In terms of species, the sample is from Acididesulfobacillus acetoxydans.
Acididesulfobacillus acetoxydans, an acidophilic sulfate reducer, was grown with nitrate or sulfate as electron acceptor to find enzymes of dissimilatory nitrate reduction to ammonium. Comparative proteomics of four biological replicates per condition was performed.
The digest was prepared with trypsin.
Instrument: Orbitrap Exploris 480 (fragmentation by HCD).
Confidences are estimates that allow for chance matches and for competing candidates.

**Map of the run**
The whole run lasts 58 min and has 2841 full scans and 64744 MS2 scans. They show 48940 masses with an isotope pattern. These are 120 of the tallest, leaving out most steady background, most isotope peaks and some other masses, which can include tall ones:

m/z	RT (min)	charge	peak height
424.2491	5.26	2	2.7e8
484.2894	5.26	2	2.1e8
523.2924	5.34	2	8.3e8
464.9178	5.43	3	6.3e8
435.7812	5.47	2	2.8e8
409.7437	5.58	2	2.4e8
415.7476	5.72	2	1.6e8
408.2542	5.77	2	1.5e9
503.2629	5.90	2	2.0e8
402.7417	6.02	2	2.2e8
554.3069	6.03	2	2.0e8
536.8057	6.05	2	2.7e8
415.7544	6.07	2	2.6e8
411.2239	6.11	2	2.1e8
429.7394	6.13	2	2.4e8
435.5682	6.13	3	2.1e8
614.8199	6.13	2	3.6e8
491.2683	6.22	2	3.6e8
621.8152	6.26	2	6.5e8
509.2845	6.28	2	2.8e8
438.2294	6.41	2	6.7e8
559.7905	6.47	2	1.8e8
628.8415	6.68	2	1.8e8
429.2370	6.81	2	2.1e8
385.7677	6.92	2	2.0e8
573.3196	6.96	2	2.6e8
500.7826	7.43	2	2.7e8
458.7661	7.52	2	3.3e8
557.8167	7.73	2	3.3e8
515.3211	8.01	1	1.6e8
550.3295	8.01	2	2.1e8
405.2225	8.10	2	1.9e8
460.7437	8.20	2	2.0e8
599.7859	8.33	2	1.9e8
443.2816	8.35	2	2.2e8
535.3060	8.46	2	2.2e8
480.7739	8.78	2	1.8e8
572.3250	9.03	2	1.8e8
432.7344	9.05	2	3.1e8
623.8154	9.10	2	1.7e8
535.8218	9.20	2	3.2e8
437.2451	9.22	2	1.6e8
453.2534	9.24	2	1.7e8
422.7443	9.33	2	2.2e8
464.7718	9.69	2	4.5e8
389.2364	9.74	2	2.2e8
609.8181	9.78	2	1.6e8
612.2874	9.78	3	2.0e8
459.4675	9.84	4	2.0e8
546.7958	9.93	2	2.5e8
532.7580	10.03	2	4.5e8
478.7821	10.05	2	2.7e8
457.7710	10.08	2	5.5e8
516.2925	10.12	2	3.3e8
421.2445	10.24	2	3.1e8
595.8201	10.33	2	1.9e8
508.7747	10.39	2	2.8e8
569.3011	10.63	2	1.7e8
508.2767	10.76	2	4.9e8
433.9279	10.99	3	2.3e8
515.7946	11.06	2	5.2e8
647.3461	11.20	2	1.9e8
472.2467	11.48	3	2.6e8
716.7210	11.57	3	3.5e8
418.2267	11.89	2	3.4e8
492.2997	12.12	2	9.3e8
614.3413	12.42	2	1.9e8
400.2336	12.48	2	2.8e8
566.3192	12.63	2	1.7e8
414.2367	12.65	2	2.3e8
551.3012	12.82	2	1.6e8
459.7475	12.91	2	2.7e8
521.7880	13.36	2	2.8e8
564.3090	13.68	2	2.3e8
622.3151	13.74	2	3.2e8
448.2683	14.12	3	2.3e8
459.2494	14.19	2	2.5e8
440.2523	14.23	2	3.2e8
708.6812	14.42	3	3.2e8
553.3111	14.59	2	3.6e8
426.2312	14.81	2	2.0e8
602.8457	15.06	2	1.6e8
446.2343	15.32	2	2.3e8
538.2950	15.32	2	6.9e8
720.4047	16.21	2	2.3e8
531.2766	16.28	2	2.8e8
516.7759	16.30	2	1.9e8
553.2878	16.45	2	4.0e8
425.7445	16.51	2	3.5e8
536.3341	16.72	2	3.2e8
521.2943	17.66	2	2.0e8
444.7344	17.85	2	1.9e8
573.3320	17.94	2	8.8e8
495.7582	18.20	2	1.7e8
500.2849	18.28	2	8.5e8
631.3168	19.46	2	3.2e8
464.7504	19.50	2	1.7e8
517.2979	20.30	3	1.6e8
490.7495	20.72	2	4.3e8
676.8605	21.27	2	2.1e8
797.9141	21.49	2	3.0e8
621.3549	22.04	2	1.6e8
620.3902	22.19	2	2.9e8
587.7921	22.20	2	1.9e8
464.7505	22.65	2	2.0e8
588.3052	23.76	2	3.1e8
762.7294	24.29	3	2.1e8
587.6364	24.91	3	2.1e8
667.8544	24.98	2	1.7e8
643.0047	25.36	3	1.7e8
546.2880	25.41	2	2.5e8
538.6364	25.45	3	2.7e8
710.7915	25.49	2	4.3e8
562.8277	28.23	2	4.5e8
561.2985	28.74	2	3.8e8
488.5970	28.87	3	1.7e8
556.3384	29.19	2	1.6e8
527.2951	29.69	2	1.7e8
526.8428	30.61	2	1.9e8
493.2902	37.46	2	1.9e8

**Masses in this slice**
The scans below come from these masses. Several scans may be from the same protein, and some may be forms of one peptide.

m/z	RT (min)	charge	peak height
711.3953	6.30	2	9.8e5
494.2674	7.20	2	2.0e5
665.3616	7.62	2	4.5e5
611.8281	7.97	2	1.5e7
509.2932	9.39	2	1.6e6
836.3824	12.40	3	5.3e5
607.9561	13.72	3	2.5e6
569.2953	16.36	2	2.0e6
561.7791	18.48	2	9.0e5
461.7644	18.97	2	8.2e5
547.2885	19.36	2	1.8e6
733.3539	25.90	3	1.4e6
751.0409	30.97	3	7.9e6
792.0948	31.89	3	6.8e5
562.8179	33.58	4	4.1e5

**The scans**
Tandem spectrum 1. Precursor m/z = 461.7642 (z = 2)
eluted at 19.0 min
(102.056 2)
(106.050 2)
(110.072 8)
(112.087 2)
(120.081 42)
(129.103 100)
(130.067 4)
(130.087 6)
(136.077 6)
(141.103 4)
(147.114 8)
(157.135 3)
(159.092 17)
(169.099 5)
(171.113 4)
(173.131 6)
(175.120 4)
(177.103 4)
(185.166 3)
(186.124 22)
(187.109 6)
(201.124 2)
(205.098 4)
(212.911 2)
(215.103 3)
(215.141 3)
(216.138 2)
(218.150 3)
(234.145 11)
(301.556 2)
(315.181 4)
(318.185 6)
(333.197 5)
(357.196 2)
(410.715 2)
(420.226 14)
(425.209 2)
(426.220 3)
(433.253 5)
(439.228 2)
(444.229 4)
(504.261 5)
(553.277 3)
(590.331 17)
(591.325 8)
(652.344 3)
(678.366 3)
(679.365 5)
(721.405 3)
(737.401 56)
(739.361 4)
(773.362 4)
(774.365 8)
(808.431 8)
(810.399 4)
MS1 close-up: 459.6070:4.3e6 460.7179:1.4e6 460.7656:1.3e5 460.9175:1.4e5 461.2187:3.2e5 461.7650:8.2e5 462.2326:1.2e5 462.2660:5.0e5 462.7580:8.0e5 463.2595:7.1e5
Annotation:
m/z 120.081: F immonium
m/z 129.103: y(1)-H2O
m/z 130.087: y(1)-NH3
m/z 147.114: y(1)
m/z 159.092: W immonium
m/z 169.099: b(2)-NH3
m/z 171.113: internal GL
m/z 177.103: internal FG-CO
m/z 186.124: b(2)
m/z 205.098: internal FG
m/z 216.138: y(2)-H2O
m/z 234.145: y(2)
m/z 315.181: b(3)-H2O
m/z 318.185: internal FGL
m/z 333.197: b(3)
m/z 357.196: internal GLW
m/z 420.226: y(3)
m/z 433.253: y(7)++
m/z 444.229: internal GLWS
m/z 504.261: internal FGLW
m/z 590.331: y(5)
m/z 737.401: y(6)
Interpretation: GKFGLWSK - 99%

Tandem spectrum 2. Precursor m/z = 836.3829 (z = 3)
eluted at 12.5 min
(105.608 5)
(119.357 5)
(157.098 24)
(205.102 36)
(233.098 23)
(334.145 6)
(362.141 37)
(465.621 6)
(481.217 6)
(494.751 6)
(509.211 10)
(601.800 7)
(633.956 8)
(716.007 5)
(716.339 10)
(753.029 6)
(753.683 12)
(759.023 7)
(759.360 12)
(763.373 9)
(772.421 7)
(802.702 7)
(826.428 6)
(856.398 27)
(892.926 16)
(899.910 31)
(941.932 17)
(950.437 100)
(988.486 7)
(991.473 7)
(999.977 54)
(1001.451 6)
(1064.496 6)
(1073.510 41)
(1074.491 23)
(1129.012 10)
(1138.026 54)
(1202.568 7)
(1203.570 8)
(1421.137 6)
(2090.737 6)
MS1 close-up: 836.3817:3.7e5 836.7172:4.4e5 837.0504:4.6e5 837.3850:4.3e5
Annotation:
m/z 205.102: a(2)
m/z 233.098: b(2)
m/z 334.145: a(3)
m/z 362.141: b(3)
m/z 481.217: a(4)
m/z 494.751: y(9)++
m/z 509.211: b(4)
m/z 601.800: y(11)++
m/z 716.007: y(20)+++
m/z 716.339: y(20)+++ M+1
m/z 759.023: y(21)+++
m/z 759.360: y(21)+++ M+1
m/z 763.373: y(14)++
m/z 802.702: y(22)+++
m/z 856.398: y(16)++
m/z 899.910: y(17)++
m/z 941.932: y(18)-NH3++
m/z 950.437: y(18)++
m/z 988.486: y(9)
m/z 991.473: y(19)-NH3++
m/z 999.977: y(19)++
m/z 1064.496: y(20)-H2O++
m/z 1073.510: y(20)++
m/z 1129.012: y(21)-H2O++
m/z 1138.026: y(21)++
m/z 1203.570: y(22)++
Interpretation: TMEFVTSGEHADVDRKGGRGNED - 90%

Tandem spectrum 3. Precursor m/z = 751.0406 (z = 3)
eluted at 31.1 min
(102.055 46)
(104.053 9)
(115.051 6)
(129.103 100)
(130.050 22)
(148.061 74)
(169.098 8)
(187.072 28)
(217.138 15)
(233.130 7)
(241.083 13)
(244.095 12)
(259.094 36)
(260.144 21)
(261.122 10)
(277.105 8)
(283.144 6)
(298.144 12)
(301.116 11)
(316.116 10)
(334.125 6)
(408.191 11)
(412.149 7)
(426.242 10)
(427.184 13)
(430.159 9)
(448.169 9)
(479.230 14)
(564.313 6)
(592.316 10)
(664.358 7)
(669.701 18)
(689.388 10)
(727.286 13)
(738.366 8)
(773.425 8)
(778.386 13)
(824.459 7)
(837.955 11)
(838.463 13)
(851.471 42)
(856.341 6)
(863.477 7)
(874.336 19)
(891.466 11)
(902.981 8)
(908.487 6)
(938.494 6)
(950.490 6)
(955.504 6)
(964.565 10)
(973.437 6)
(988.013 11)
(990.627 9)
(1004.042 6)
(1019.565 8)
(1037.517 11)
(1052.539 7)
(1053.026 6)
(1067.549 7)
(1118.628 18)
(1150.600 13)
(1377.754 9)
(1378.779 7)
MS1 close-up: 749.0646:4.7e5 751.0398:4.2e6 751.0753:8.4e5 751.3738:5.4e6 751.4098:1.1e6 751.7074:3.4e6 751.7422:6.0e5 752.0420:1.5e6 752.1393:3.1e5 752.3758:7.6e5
Annotation:
m/z 102.055: E immonium
m/z 104.053: M immonium
m/z 130.050: y(1)-H2O
m/z 148.061: y(1)
m/z 244.095: internal EGG
m/z 259.094: y(2)-H2O
m/z 260.144: b(2)
m/z 277.105: y(2)
m/z 298.144: internal PAE
m/z 301.116: internal EGGG
m/z 316.116: y(3)-H2O
m/z 334.125: y(3)
m/z 408.191: internal PYF
m/z 427.184: internal PAEE
m/z 430.159: y(5)-H2O
m/z 448.169: y(5)
m/z 479.230: internal PYFA
m/z 592.316: internal PYFAL
m/z 689.388: b(12)++
m/z 738.366: b(6)
m/z 773.425: b(14)++
m/z 837.955: b(15)++
m/z 838.463: b(15)++ M+1
m/z 856.341: y(9)-H2O
m/z 874.336: y(9)
m/z 908.487: b(8)
m/z 950.490: b(18)-H2O++
m/z 988.013: b(19)++
m/z 1037.517: b(9)
m/z 1052.539: b(20)++
m/z 1150.600: b(10)
m/z 1377.754: b(12)
Interpretation: MKPYFALGELKVPAEEGGGEE - 99%

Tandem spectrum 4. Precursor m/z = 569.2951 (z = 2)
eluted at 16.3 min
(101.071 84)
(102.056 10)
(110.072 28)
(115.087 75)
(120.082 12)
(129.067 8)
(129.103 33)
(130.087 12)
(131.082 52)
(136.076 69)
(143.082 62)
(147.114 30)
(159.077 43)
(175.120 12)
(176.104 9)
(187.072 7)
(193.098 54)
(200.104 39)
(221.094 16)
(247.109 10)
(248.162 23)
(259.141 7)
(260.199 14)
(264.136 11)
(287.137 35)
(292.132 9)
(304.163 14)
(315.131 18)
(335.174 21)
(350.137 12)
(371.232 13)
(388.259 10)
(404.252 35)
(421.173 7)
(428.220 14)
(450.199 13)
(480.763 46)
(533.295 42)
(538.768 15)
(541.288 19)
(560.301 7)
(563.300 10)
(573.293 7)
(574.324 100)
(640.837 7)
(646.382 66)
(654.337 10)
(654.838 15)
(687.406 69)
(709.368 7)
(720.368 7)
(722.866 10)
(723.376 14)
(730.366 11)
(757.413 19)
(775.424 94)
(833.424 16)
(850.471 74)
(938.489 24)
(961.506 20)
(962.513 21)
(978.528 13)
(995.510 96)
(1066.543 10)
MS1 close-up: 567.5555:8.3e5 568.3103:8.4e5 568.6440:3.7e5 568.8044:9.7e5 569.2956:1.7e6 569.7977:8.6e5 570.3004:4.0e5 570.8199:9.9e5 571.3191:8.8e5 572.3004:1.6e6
Annotation:
m/z 102.056: E immonium
m/z 115.087: a(2)
m/z 129.103: y(1)-H2O
m/z 130.087: y(1)-NH3
m/z 136.076: Y immonium
m/z 143.082: b(2)
m/z 147.114: y(1)
m/z 200.104: b(3)
m/z 248.162: y(2)
m/z 292.132: internal AGY
m/z 350.137: internal GYE
m/z 404.252: y(4)
m/z 421.173: internal AGYE
m/z 533.295: y(5)
m/z 646.382: y(6)
m/z 757.413: y(7)-H2O
m/z 775.424: y(7)
m/z 938.489: y(8)
m/z 995.510: y(9)
m/z 1066.543: y(10)
Interpretation: AAGYEIEGVTK - 99%
Likely co-fragmented peptide: SAQYLGEQLK [z=2] - b(2) 159.077, y(2) 260.199, b(3) 287.137, y(3) 388.259, b(4) 450.199, y(5) 574.324, y(6) 687.406, y(7) 850.471, y(8) 978.528

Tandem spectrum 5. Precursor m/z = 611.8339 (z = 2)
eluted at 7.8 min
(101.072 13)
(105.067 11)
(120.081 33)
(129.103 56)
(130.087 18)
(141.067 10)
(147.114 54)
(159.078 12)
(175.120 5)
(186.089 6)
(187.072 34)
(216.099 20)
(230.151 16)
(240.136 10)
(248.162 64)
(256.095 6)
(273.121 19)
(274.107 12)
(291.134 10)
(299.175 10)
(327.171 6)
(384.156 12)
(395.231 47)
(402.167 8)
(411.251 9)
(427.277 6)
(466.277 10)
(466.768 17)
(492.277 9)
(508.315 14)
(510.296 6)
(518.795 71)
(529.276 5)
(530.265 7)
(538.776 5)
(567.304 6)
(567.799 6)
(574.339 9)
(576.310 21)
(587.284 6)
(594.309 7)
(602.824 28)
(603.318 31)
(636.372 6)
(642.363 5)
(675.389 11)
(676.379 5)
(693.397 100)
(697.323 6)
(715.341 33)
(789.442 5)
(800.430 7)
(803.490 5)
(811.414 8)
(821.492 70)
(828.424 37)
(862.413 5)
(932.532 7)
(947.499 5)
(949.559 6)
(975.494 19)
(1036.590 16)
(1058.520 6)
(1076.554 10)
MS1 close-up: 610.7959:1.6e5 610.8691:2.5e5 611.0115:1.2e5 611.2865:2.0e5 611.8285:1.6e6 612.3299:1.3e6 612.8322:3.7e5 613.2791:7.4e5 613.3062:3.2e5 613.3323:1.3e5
Annotation:
m/z 101.072: Q immonium
m/z 120.081: F immonium
m/z 129.103: y(1)-H2O
m/z 130.087: y(1)-NH3
m/z 147.114: y(1)
m/z 159.078: a(2)
m/z 186.089: internal GQ
m/z 187.072: b(2)
m/z 216.099: internal SQ
m/z 230.151: y(2)-H2O
m/z 248.162: y(2)
m/z 256.095: b(3)-H2O
m/z 274.107: b(3)
m/z 299.175: internal GQI
m/z 384.156: b(4)-H2O
m/z 395.231: y(3)
m/z 402.167: b(4)
m/z 411.251: y(7)++
m/z 466.277: y(8)-H2O++
m/z 466.768: y(8)-NH3++
m/z 508.315: y(4)
m/z 518.795: y(9)++
m/z 530.265: b(5)
m/z 538.776: b(10)++
m/z 567.304: y(10)-H2O++
m/z 567.799: y(10)-NH3++
m/z 576.310: y(10)++
m/z 587.284: b(6)
m/z 602.824: parent-H2O++
m/z 603.318: parent-NH3++
m/z 636.372: y(5)
m/z 675.389: y(6)-H2O
m/z 693.397: y(6)
m/z 697.323: b(7)-H2O
m/z 715.341: b(7)
m/z 800.430: a(8)
m/z 803.490: y(7)-H2O
m/z 821.492: y(7)
m/z 828.424: b(8)
m/z 932.532: y(8)-NH3
m/z 947.499: a(9)
m/z 949.559: y(8)
m/z 975.494: b(9)
m/z 1036.590: y(9)
m/z 1076.554: b(10)
Interpretation: ADSQKGQIFTK - 90%

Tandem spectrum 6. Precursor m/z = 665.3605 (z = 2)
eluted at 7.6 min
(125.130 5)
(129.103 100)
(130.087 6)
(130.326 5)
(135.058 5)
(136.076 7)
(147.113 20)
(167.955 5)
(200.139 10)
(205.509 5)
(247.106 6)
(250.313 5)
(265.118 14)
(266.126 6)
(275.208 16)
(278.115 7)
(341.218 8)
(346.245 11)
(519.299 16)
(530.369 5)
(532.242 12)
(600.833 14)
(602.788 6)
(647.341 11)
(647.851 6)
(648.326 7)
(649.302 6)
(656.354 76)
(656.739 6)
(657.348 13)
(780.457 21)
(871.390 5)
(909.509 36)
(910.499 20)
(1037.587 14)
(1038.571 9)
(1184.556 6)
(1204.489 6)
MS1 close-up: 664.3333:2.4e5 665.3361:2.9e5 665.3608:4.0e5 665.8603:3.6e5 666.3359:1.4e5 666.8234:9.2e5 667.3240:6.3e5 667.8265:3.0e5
Annotation:
m/z 129.103: y(1)-H2O
m/z 130.087: y(1)-NH3
m/z 136.076: Y immonium
m/z 147.113: y(1)
m/z 200.139: internal AK
m/z 265.118: a(2)
m/z 275.208: y(2)
m/z 346.245: y(3)
m/z 519.299: y(9)++
m/z 530.369: y(5)
m/z 532.242: b(4)-H2O
m/z 600.833: y(10)++
m/z 656.354: parent-H2O++
m/z 780.457: y(7)
m/z 871.390: b(7)
m/z 909.509: y(8)
m/z 1037.587: y(9)
Interpretation: EYKESYAIAKK - 99%

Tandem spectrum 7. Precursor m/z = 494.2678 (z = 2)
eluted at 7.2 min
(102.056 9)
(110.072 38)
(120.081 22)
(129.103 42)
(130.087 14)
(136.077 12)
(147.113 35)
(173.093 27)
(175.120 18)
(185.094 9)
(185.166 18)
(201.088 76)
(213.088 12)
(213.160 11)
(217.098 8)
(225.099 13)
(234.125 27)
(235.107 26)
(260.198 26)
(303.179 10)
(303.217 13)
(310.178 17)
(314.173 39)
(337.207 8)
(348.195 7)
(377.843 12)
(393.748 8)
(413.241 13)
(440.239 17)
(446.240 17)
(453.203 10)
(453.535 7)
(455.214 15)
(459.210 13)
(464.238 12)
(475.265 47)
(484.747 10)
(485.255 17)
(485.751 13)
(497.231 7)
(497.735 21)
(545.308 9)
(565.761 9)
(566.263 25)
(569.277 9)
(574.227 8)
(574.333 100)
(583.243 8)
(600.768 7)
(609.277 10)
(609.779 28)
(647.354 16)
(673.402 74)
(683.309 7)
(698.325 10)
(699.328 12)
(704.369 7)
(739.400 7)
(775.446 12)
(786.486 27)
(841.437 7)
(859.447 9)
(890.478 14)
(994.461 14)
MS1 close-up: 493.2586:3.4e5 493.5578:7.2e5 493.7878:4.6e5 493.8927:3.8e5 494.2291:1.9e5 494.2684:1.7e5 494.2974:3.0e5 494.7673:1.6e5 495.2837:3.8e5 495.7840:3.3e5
Annotation:
m/z 110.072: H immonium
m/z 129.103: y(1)-H2O
m/z 130.087: y(1)-NH3
m/z 136.077: Y immonium
m/z 147.113: y(1)
m/z 185.094: a(2)
m/z 213.088: b(2)
m/z 485.751: parent-NH3++
m/z 647.354: y(5)
m/z 704.369: b(6)
m/z 775.446: y(6)
m/z 890.478: y(7)
Interpretation: PDKYTVHK - 85%; alternatively something unlisted - 15%

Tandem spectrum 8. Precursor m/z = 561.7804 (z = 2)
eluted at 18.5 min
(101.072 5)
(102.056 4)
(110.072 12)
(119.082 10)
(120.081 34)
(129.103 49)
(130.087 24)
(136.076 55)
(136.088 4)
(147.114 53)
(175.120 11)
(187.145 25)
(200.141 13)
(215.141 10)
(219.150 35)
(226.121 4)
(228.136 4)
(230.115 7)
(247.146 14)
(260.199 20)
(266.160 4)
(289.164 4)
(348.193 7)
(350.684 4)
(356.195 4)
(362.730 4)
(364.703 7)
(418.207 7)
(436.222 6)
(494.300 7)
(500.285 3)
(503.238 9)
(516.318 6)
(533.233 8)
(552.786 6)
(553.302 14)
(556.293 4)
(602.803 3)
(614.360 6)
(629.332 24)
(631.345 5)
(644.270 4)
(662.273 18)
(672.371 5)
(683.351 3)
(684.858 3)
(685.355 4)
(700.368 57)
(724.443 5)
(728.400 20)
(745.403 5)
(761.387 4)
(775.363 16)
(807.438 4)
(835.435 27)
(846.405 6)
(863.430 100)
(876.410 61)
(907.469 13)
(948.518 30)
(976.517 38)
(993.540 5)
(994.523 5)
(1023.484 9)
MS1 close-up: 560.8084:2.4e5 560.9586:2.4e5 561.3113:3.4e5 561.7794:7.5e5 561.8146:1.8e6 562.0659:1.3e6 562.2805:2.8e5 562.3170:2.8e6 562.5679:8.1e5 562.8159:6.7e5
Annotation:
m/z 102.056: E immonium
m/z 120.081: F immonium
m/z 175.120: y(1)
m/z 219.150: a(2)
m/z 247.146: b(2)
m/z 289.164: y(2)
m/z 348.193: b(3)
m/z 418.207: y(3)
m/z 503.238: y(8)-H2O++
m/z 533.233: y(4)
m/z 644.270: y(5)-H2O
m/z 662.273: y(5)
m/z 775.363: y(6)
m/z 876.410: y(7)
m/z 1023.484: y(8)
Interpretation: VFTLEDENR - 99%
Likely co-fragmented peptide: RETLEAYIK [z=2] - y(1) 147.114, y(2) 260.199, y(4) 494.300, b(4) 500.285, b(5) 629.332, b(6) 700.368, b(7) 863.430, b(8) 976.517

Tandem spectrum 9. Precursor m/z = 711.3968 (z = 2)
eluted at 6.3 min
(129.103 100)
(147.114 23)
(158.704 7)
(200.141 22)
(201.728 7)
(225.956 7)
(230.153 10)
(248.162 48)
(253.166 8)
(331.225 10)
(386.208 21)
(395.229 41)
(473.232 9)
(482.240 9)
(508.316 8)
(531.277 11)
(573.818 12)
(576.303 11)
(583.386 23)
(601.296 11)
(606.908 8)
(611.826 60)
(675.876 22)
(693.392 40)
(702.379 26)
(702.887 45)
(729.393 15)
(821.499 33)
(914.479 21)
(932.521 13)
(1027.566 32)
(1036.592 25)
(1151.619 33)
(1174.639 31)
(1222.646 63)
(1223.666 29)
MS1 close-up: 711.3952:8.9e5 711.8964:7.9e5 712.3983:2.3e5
Compared with scan 5, the neutral mass is about 199.13 Da heavier. The peaks in common include scan 5's y(1), y(2), y(3), y(4), y(6), y(7), y(9) and y(10)++. Moved by the same mass: scan 5's b(2) to 386.208 (b(4) here), b(3) to 473.232 (b(5) here), b(4) to 601.296 (b(6) here), b(5) to 729.393 (b(7) here), b(7) to 914.479 (b(9) here).
Annotation:
m/z 129.103: y(1)-H2O
m/z 147.114: y(1)
m/z 200.141: b(2)
m/z 230.153: y(2)-H2O
m/z 248.162: y(2)
m/z 253.166: b(3)-H2O
m/z 386.208: b(4)
m/z 395.229: y(3)
m/z 473.232: b(5)
m/z 508.316: y(4)
m/z 576.303: y(10)++
m/z 601.296: b(6)
m/z 611.826: y(11)++
m/z 675.876: y(12)++
m/z 693.392: y(6)
m/z 702.379: parent-H2O++
m/z 702.887: parent-NH3++
m/z 729.393: b(7)
m/z 821.499: y(7)
m/z 914.479: b(9)
m/z 932.521: y(8)-NH3
m/z 1027.566: b(10)
m/z 1036.592: y(9)
m/z 1151.619: y(10)
m/z 1174.639: b(11)
m/z 1222.646: y(11)
Interpretation: AKADSQKGQIFTK - 99%

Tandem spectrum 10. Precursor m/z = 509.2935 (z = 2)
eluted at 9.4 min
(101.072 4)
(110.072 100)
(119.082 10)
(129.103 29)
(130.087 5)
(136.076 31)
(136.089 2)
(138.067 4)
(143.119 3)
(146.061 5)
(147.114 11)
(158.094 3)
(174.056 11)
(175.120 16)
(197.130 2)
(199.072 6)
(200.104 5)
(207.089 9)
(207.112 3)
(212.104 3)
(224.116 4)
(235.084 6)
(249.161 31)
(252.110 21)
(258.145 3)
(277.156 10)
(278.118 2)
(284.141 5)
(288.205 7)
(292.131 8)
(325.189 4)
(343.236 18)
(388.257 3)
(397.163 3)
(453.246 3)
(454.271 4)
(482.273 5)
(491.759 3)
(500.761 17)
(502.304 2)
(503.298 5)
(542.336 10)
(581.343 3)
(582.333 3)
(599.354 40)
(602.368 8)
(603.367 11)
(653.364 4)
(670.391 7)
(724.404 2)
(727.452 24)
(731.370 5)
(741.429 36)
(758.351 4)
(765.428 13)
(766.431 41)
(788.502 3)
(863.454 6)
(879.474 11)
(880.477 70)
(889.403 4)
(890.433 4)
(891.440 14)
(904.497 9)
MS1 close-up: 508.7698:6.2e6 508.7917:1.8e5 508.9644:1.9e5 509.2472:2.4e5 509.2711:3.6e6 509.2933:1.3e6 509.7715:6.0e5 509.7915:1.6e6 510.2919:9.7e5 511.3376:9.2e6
Annotation:
m/z 101.072: Q immonium
m/z 129.103: y(1)-H2O
m/z 130.087: y(1)-NH3
m/z 136.076: Y immonium
m/z 147.114: y(1)
m/z 249.161: a(2)
m/z 277.156: b(2)
m/z 325.189: internal QPV
m/z 343.236: y(3)
m/z 454.271: y(4)-NH3
m/z 542.336: y(5)
m/z 653.364: y(6)-NH3
m/z 670.391: y(6)
m/z 724.404: y(7)-NH3
m/z 741.429: y(7)
m/z 904.497: y(8)
Interpretation: LYAQAQPVK - 99%
Likely co-fragmented peptide: HNYVQSIR [z=2] - y(1) 175.120, b(2) 252.110, y(2) 288.205, y(4) 503.298, y(5) 602.368, y(6) 765.428, y(7) 879.474

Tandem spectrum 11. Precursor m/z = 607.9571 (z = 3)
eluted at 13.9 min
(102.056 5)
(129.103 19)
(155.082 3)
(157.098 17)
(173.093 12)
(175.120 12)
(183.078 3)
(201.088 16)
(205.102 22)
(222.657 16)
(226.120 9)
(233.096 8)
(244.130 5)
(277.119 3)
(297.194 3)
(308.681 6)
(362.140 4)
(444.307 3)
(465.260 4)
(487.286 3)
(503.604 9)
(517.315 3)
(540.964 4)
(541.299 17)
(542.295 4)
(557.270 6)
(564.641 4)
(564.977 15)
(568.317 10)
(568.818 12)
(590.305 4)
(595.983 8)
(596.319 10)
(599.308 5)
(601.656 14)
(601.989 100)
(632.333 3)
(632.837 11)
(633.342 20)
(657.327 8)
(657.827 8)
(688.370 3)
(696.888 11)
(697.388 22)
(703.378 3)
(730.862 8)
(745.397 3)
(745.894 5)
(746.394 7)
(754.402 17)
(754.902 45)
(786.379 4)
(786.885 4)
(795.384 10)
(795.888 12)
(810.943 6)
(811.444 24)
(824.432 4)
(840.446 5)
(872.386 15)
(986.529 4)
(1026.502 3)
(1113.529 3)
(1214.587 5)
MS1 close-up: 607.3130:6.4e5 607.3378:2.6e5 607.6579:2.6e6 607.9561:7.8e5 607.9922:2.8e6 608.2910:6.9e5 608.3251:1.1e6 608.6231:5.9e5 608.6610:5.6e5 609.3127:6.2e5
Compared with scan 2, this peptide measures about 685.28 Da lighter. Recurring here: that scan's b(2) and b(3). Shifted by that mass, divided by the ion's charge: that scan's y(17)++ to 557.270 (y(10)++ here), y(19)++ to 657.327 (y(12)++ here), y(20)++ to 730.862 (y(13)++ here), y(21)++ to 795.384 (y(14)++ here).
Annotation:
m/z 102.056: E immonium
m/z 129.103: y(1)-H2O
m/z 205.102: a(2)
m/z 233.096: b(2)
m/z 362.140: b(3)
m/z 517.315: y(4)
m/z 557.270: y(10)++
m/z 632.333: y(5)
m/z 657.327: y(12)++
m/z 657.827: y(12)++ M+1
m/z 703.378: y(6)
m/z 730.862: y(13)++
m/z 786.379: y(14)-H2O++
m/z 786.885: y(14)-H2O++ M+1
m/z 795.384: y(14)++
m/z 795.888: y(14)++ M+1
m/z 840.446: y(7)
m/z 1026.502: y(9)
m/z 1113.529: y(10)
m/z 1214.587: y(11)
Interpretation: TMEFVTSGEHADVDRK - 90%

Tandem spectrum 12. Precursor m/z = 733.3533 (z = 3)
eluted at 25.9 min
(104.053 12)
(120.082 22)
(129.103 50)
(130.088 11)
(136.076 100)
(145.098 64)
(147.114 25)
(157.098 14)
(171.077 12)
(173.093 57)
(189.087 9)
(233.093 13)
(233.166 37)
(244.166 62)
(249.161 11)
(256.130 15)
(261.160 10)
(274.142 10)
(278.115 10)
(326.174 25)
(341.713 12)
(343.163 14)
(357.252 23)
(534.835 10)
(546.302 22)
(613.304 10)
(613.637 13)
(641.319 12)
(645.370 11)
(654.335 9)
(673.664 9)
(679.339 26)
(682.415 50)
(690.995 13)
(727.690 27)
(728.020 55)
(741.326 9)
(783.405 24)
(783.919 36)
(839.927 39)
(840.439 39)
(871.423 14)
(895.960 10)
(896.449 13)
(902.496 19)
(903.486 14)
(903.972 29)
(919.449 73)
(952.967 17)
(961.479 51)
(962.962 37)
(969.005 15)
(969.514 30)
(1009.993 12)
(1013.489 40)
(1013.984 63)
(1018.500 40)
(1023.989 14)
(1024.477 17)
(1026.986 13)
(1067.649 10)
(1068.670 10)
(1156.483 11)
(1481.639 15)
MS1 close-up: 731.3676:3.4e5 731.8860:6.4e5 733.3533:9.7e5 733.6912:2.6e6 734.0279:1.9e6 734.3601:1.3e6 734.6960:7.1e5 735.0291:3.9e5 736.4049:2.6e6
Annotation:
m/z 104.053: M immonium
m/z 129.103: y(1)-H2O
m/z 130.088: y(1)-NH3
m/z 136.076: Y immonium
m/z 145.098: a(2)
m/z 147.114: y(1)
m/z 171.077: internal TS-H2O
m/z 173.093: b(2)
m/z 189.087: internal TS
m/z 244.166: y(2)
m/z 256.130: b(3)-H2O
m/z 274.142: b(3)
m/z 326.174: internal PLD
m/z 341.713: y(6)++
m/z 343.163: b(4)-H2O
m/z 357.252: y(3)
m/z 682.415: y(6)
m/z 727.690: parent-NH3+++
m/z 728.020: parent-NH3+++ M+1
m/z 902.496: y(8)
m/z 919.449: y(16)++
m/z 962.962: y(17)++
m/z 1013.489: y(18)++
m/z 1013.984: y(18)++ M+1
Interpretation: TATSPYGRDESMGYPLDLPK - 90%

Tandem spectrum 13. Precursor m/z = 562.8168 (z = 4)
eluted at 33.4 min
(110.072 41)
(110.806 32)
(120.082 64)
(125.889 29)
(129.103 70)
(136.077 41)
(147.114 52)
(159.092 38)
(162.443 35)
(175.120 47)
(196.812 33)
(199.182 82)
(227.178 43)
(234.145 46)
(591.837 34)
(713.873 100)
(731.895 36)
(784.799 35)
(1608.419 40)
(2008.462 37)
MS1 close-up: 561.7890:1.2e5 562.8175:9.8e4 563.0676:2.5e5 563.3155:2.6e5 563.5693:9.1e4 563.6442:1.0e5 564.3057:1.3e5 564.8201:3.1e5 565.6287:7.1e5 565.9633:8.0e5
Annotation:
m/z 110.072: H immonium
m/z 129.103: y(1)-H2O
m/z 147.114: y(1)
m/z 159.092: W immonium
m/z 199.182: a(2)
m/z 227.178: b(2)
m/z 234.145: y(2)
m/z 591.837: y(10)++
m/z 713.873: y(12)++
Interpretation: LLGTPLNLDEWALAHELKSK - 90%

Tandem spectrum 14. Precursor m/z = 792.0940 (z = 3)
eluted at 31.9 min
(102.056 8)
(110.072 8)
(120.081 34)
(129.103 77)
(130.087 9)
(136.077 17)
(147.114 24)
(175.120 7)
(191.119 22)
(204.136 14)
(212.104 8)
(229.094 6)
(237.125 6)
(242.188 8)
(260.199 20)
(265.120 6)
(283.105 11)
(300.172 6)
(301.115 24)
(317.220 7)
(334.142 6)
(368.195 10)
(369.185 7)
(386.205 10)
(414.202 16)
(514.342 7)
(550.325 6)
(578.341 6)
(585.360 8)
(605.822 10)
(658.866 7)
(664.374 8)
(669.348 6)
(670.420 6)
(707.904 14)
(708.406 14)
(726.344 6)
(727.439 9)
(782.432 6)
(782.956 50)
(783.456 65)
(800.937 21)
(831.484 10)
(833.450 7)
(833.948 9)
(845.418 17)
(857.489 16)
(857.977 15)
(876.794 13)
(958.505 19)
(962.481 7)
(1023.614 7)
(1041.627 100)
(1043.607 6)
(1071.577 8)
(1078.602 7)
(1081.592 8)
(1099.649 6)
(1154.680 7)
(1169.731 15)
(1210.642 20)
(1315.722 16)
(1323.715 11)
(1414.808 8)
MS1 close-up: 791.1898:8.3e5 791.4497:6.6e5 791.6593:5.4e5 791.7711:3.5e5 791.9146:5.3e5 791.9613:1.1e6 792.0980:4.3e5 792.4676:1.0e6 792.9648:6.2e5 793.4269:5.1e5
Annotation:
m/z 102.056: E immonium
m/z 120.081: F immonium
m/z 129.103: y(1)-H2O
m/z 130.087: y(1)-NH3
m/z 147.114: y(1)
m/z 191.119: a(2)
m/z 204.136: y(2)
m/z 301.115: internal DGQ
m/z 317.220: y(3)
m/z 368.195: internal QEK-H2O
m/z 386.205: internal QEK
m/z 550.325: y(10)++
m/z 707.904: y(13)++
m/z 708.406: y(13)++ M+1
m/z 800.937: y(14)++
m/z 857.489: y(15)++
m/z 1099.649: y(10)
m/z 1315.722: y(12)
m/z 1414.808: y(13)
Interpretation: AFNNNVLWVTDGQQEKVLLGK picked at isotope +1 - 40%; alternatively AFN(deam)NNVLWVTDGQQEKVLLGK - 35%; alternatively AFNNN(deam)VLWVTDGQQEKVLLGK - 5%; alternatively AFNN(deam)NVLWVTDGQQEKVLLGK - 5%
A deamidated peptide is hard to tell from a heavier isotope of the unmodified one.

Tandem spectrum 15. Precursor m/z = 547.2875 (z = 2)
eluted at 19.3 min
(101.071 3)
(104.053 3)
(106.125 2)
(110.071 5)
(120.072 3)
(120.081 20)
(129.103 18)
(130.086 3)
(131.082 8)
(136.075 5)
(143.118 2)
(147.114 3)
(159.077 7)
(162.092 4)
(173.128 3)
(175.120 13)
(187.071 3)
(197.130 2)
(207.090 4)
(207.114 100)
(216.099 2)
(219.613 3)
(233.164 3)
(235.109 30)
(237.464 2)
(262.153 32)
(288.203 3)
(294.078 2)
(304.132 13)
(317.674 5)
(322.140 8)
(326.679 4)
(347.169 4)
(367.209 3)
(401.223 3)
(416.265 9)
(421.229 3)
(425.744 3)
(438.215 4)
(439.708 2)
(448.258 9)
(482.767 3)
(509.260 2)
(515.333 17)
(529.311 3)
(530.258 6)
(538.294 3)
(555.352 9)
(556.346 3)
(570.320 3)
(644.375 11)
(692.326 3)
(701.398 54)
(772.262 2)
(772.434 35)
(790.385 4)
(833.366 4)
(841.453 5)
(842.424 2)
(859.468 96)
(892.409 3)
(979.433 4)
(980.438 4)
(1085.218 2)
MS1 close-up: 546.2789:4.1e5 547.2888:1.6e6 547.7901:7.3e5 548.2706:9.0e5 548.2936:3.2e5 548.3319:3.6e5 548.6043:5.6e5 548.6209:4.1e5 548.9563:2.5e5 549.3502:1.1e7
Annotation:
m/z 101.071: Q immonium
m/z 120.081: F immonium
m/z 131.082: internal SA-CO
m/z 159.077: internal SA
m/z 175.120: y(1)
m/z 187.071: internal GE
m/z 207.114: a(2)
m/z 216.099: internal SAG
m/z 235.109: b(2)
m/z 288.203: y(2)
m/z 304.132: b(3)-H2O
m/z 322.140: b(3)
m/z 416.265: y(3)
m/z 421.229: y(8)-H2O++
m/z 515.333: y(4)
m/z 644.375: y(5)
m/z 701.398: y(6)
m/z 772.434: y(7)
m/z 841.453: y(8)-H2O
m/z 859.468: y(8)
Interpretation: SFSAGEVQLR - 99%

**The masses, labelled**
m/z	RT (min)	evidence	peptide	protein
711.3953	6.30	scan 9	AKADSQKGQIFTK	Probable transcriptional regulatory protein DEACI_2344 (A0A8S0XXE8)
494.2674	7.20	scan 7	PDKYTVHK	PRD domain protein (A0A8S0VXS4)
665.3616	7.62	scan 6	EYKESYAIAKK	PRD domain protein (A0A8S0VXS4)
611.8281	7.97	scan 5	ADSQKGQIFTK	Probable transcriptional regulatory protein DEACI_2344 (A0A8S0XXE8)
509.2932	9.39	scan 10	LYAQAQPVK	hisS
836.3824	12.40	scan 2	TMEFVTSGEHADVDRKGGRGNED	Aerobic-type carbon monoxide dehydrogenase, middle subunit CoxM/CutM-like protein (A0A8S0X176)
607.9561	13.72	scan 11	TMEFVTSGEHADVDRK	Aerobic-type carbon monoxide dehydrogenase, middle subunit CoxM/CutM-like protein (A0A8S0X176)
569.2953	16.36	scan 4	AAGYEIEGVTK	birA
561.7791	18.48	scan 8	VFTLEDENR	PRD domain protein (A0A8S0VXS4)
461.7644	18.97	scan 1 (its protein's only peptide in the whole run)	GKFGLWSK	Glycosyl transferase group 1 (A0A8S0WR94) (rests on one peptide)
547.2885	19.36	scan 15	SFSAGEVQLR	birA
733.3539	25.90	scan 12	TATSPYGRDESMGYPLDLPK	Ketoisovalerate oxidoreductase subunit VorA (A0A8S0XAK0)
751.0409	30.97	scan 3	MKPYFALGELKVPAEEGGGEE	Ketoisovalerate oxidoreductase subunit VorA (A0A8S0XAK0)
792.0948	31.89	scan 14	AFNNNVLWVTDGQQEKVLLGK picked at isotope +1 (uncertain)	PRD domain protein (A0A8S0VXS4)
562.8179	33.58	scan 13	LLGTPLNLDEWALAHELKSK	birA

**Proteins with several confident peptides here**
- Scans 2 and 11: 2 peptides of Aerobic-type carbon monoxide dehydrogenase, middle subunit CoxM/CutM-like protein (DEACI_0283, A0A8S0X176). These scans cover residues 271-293 of its 293 residues.
- Scans 3 and 12: 2 peptides of Ketoisovalerate oxidoreductase subunit VorA (DEACI_0622, A0A8S0XAK0). These scans cover residues 142-161 and 231-251 of its 251 residues.
- Scans 4, 13 and 15: 3 peptides of Bifunctional ligase/repressor BirA (birA, A0A8S0VVP7). These scans cover residues 43-53, 58-77 and 310-319 of its 329 residues.
- Scans 5 and 9: 2 peptides of Probable transcriptional regulatory protein DEACI_2344 (DEACI_2344, A0A8S0XXE8). These scans cover residues 15-27 of its 250 residues.
- Scans 6, 7, 8 and 14: 4 peptides of PRD domain protein (DEACI_2005, A0A8S0VXS4). These scans cover residues 4-32, 53-61 and 237-247 of its 285 residues.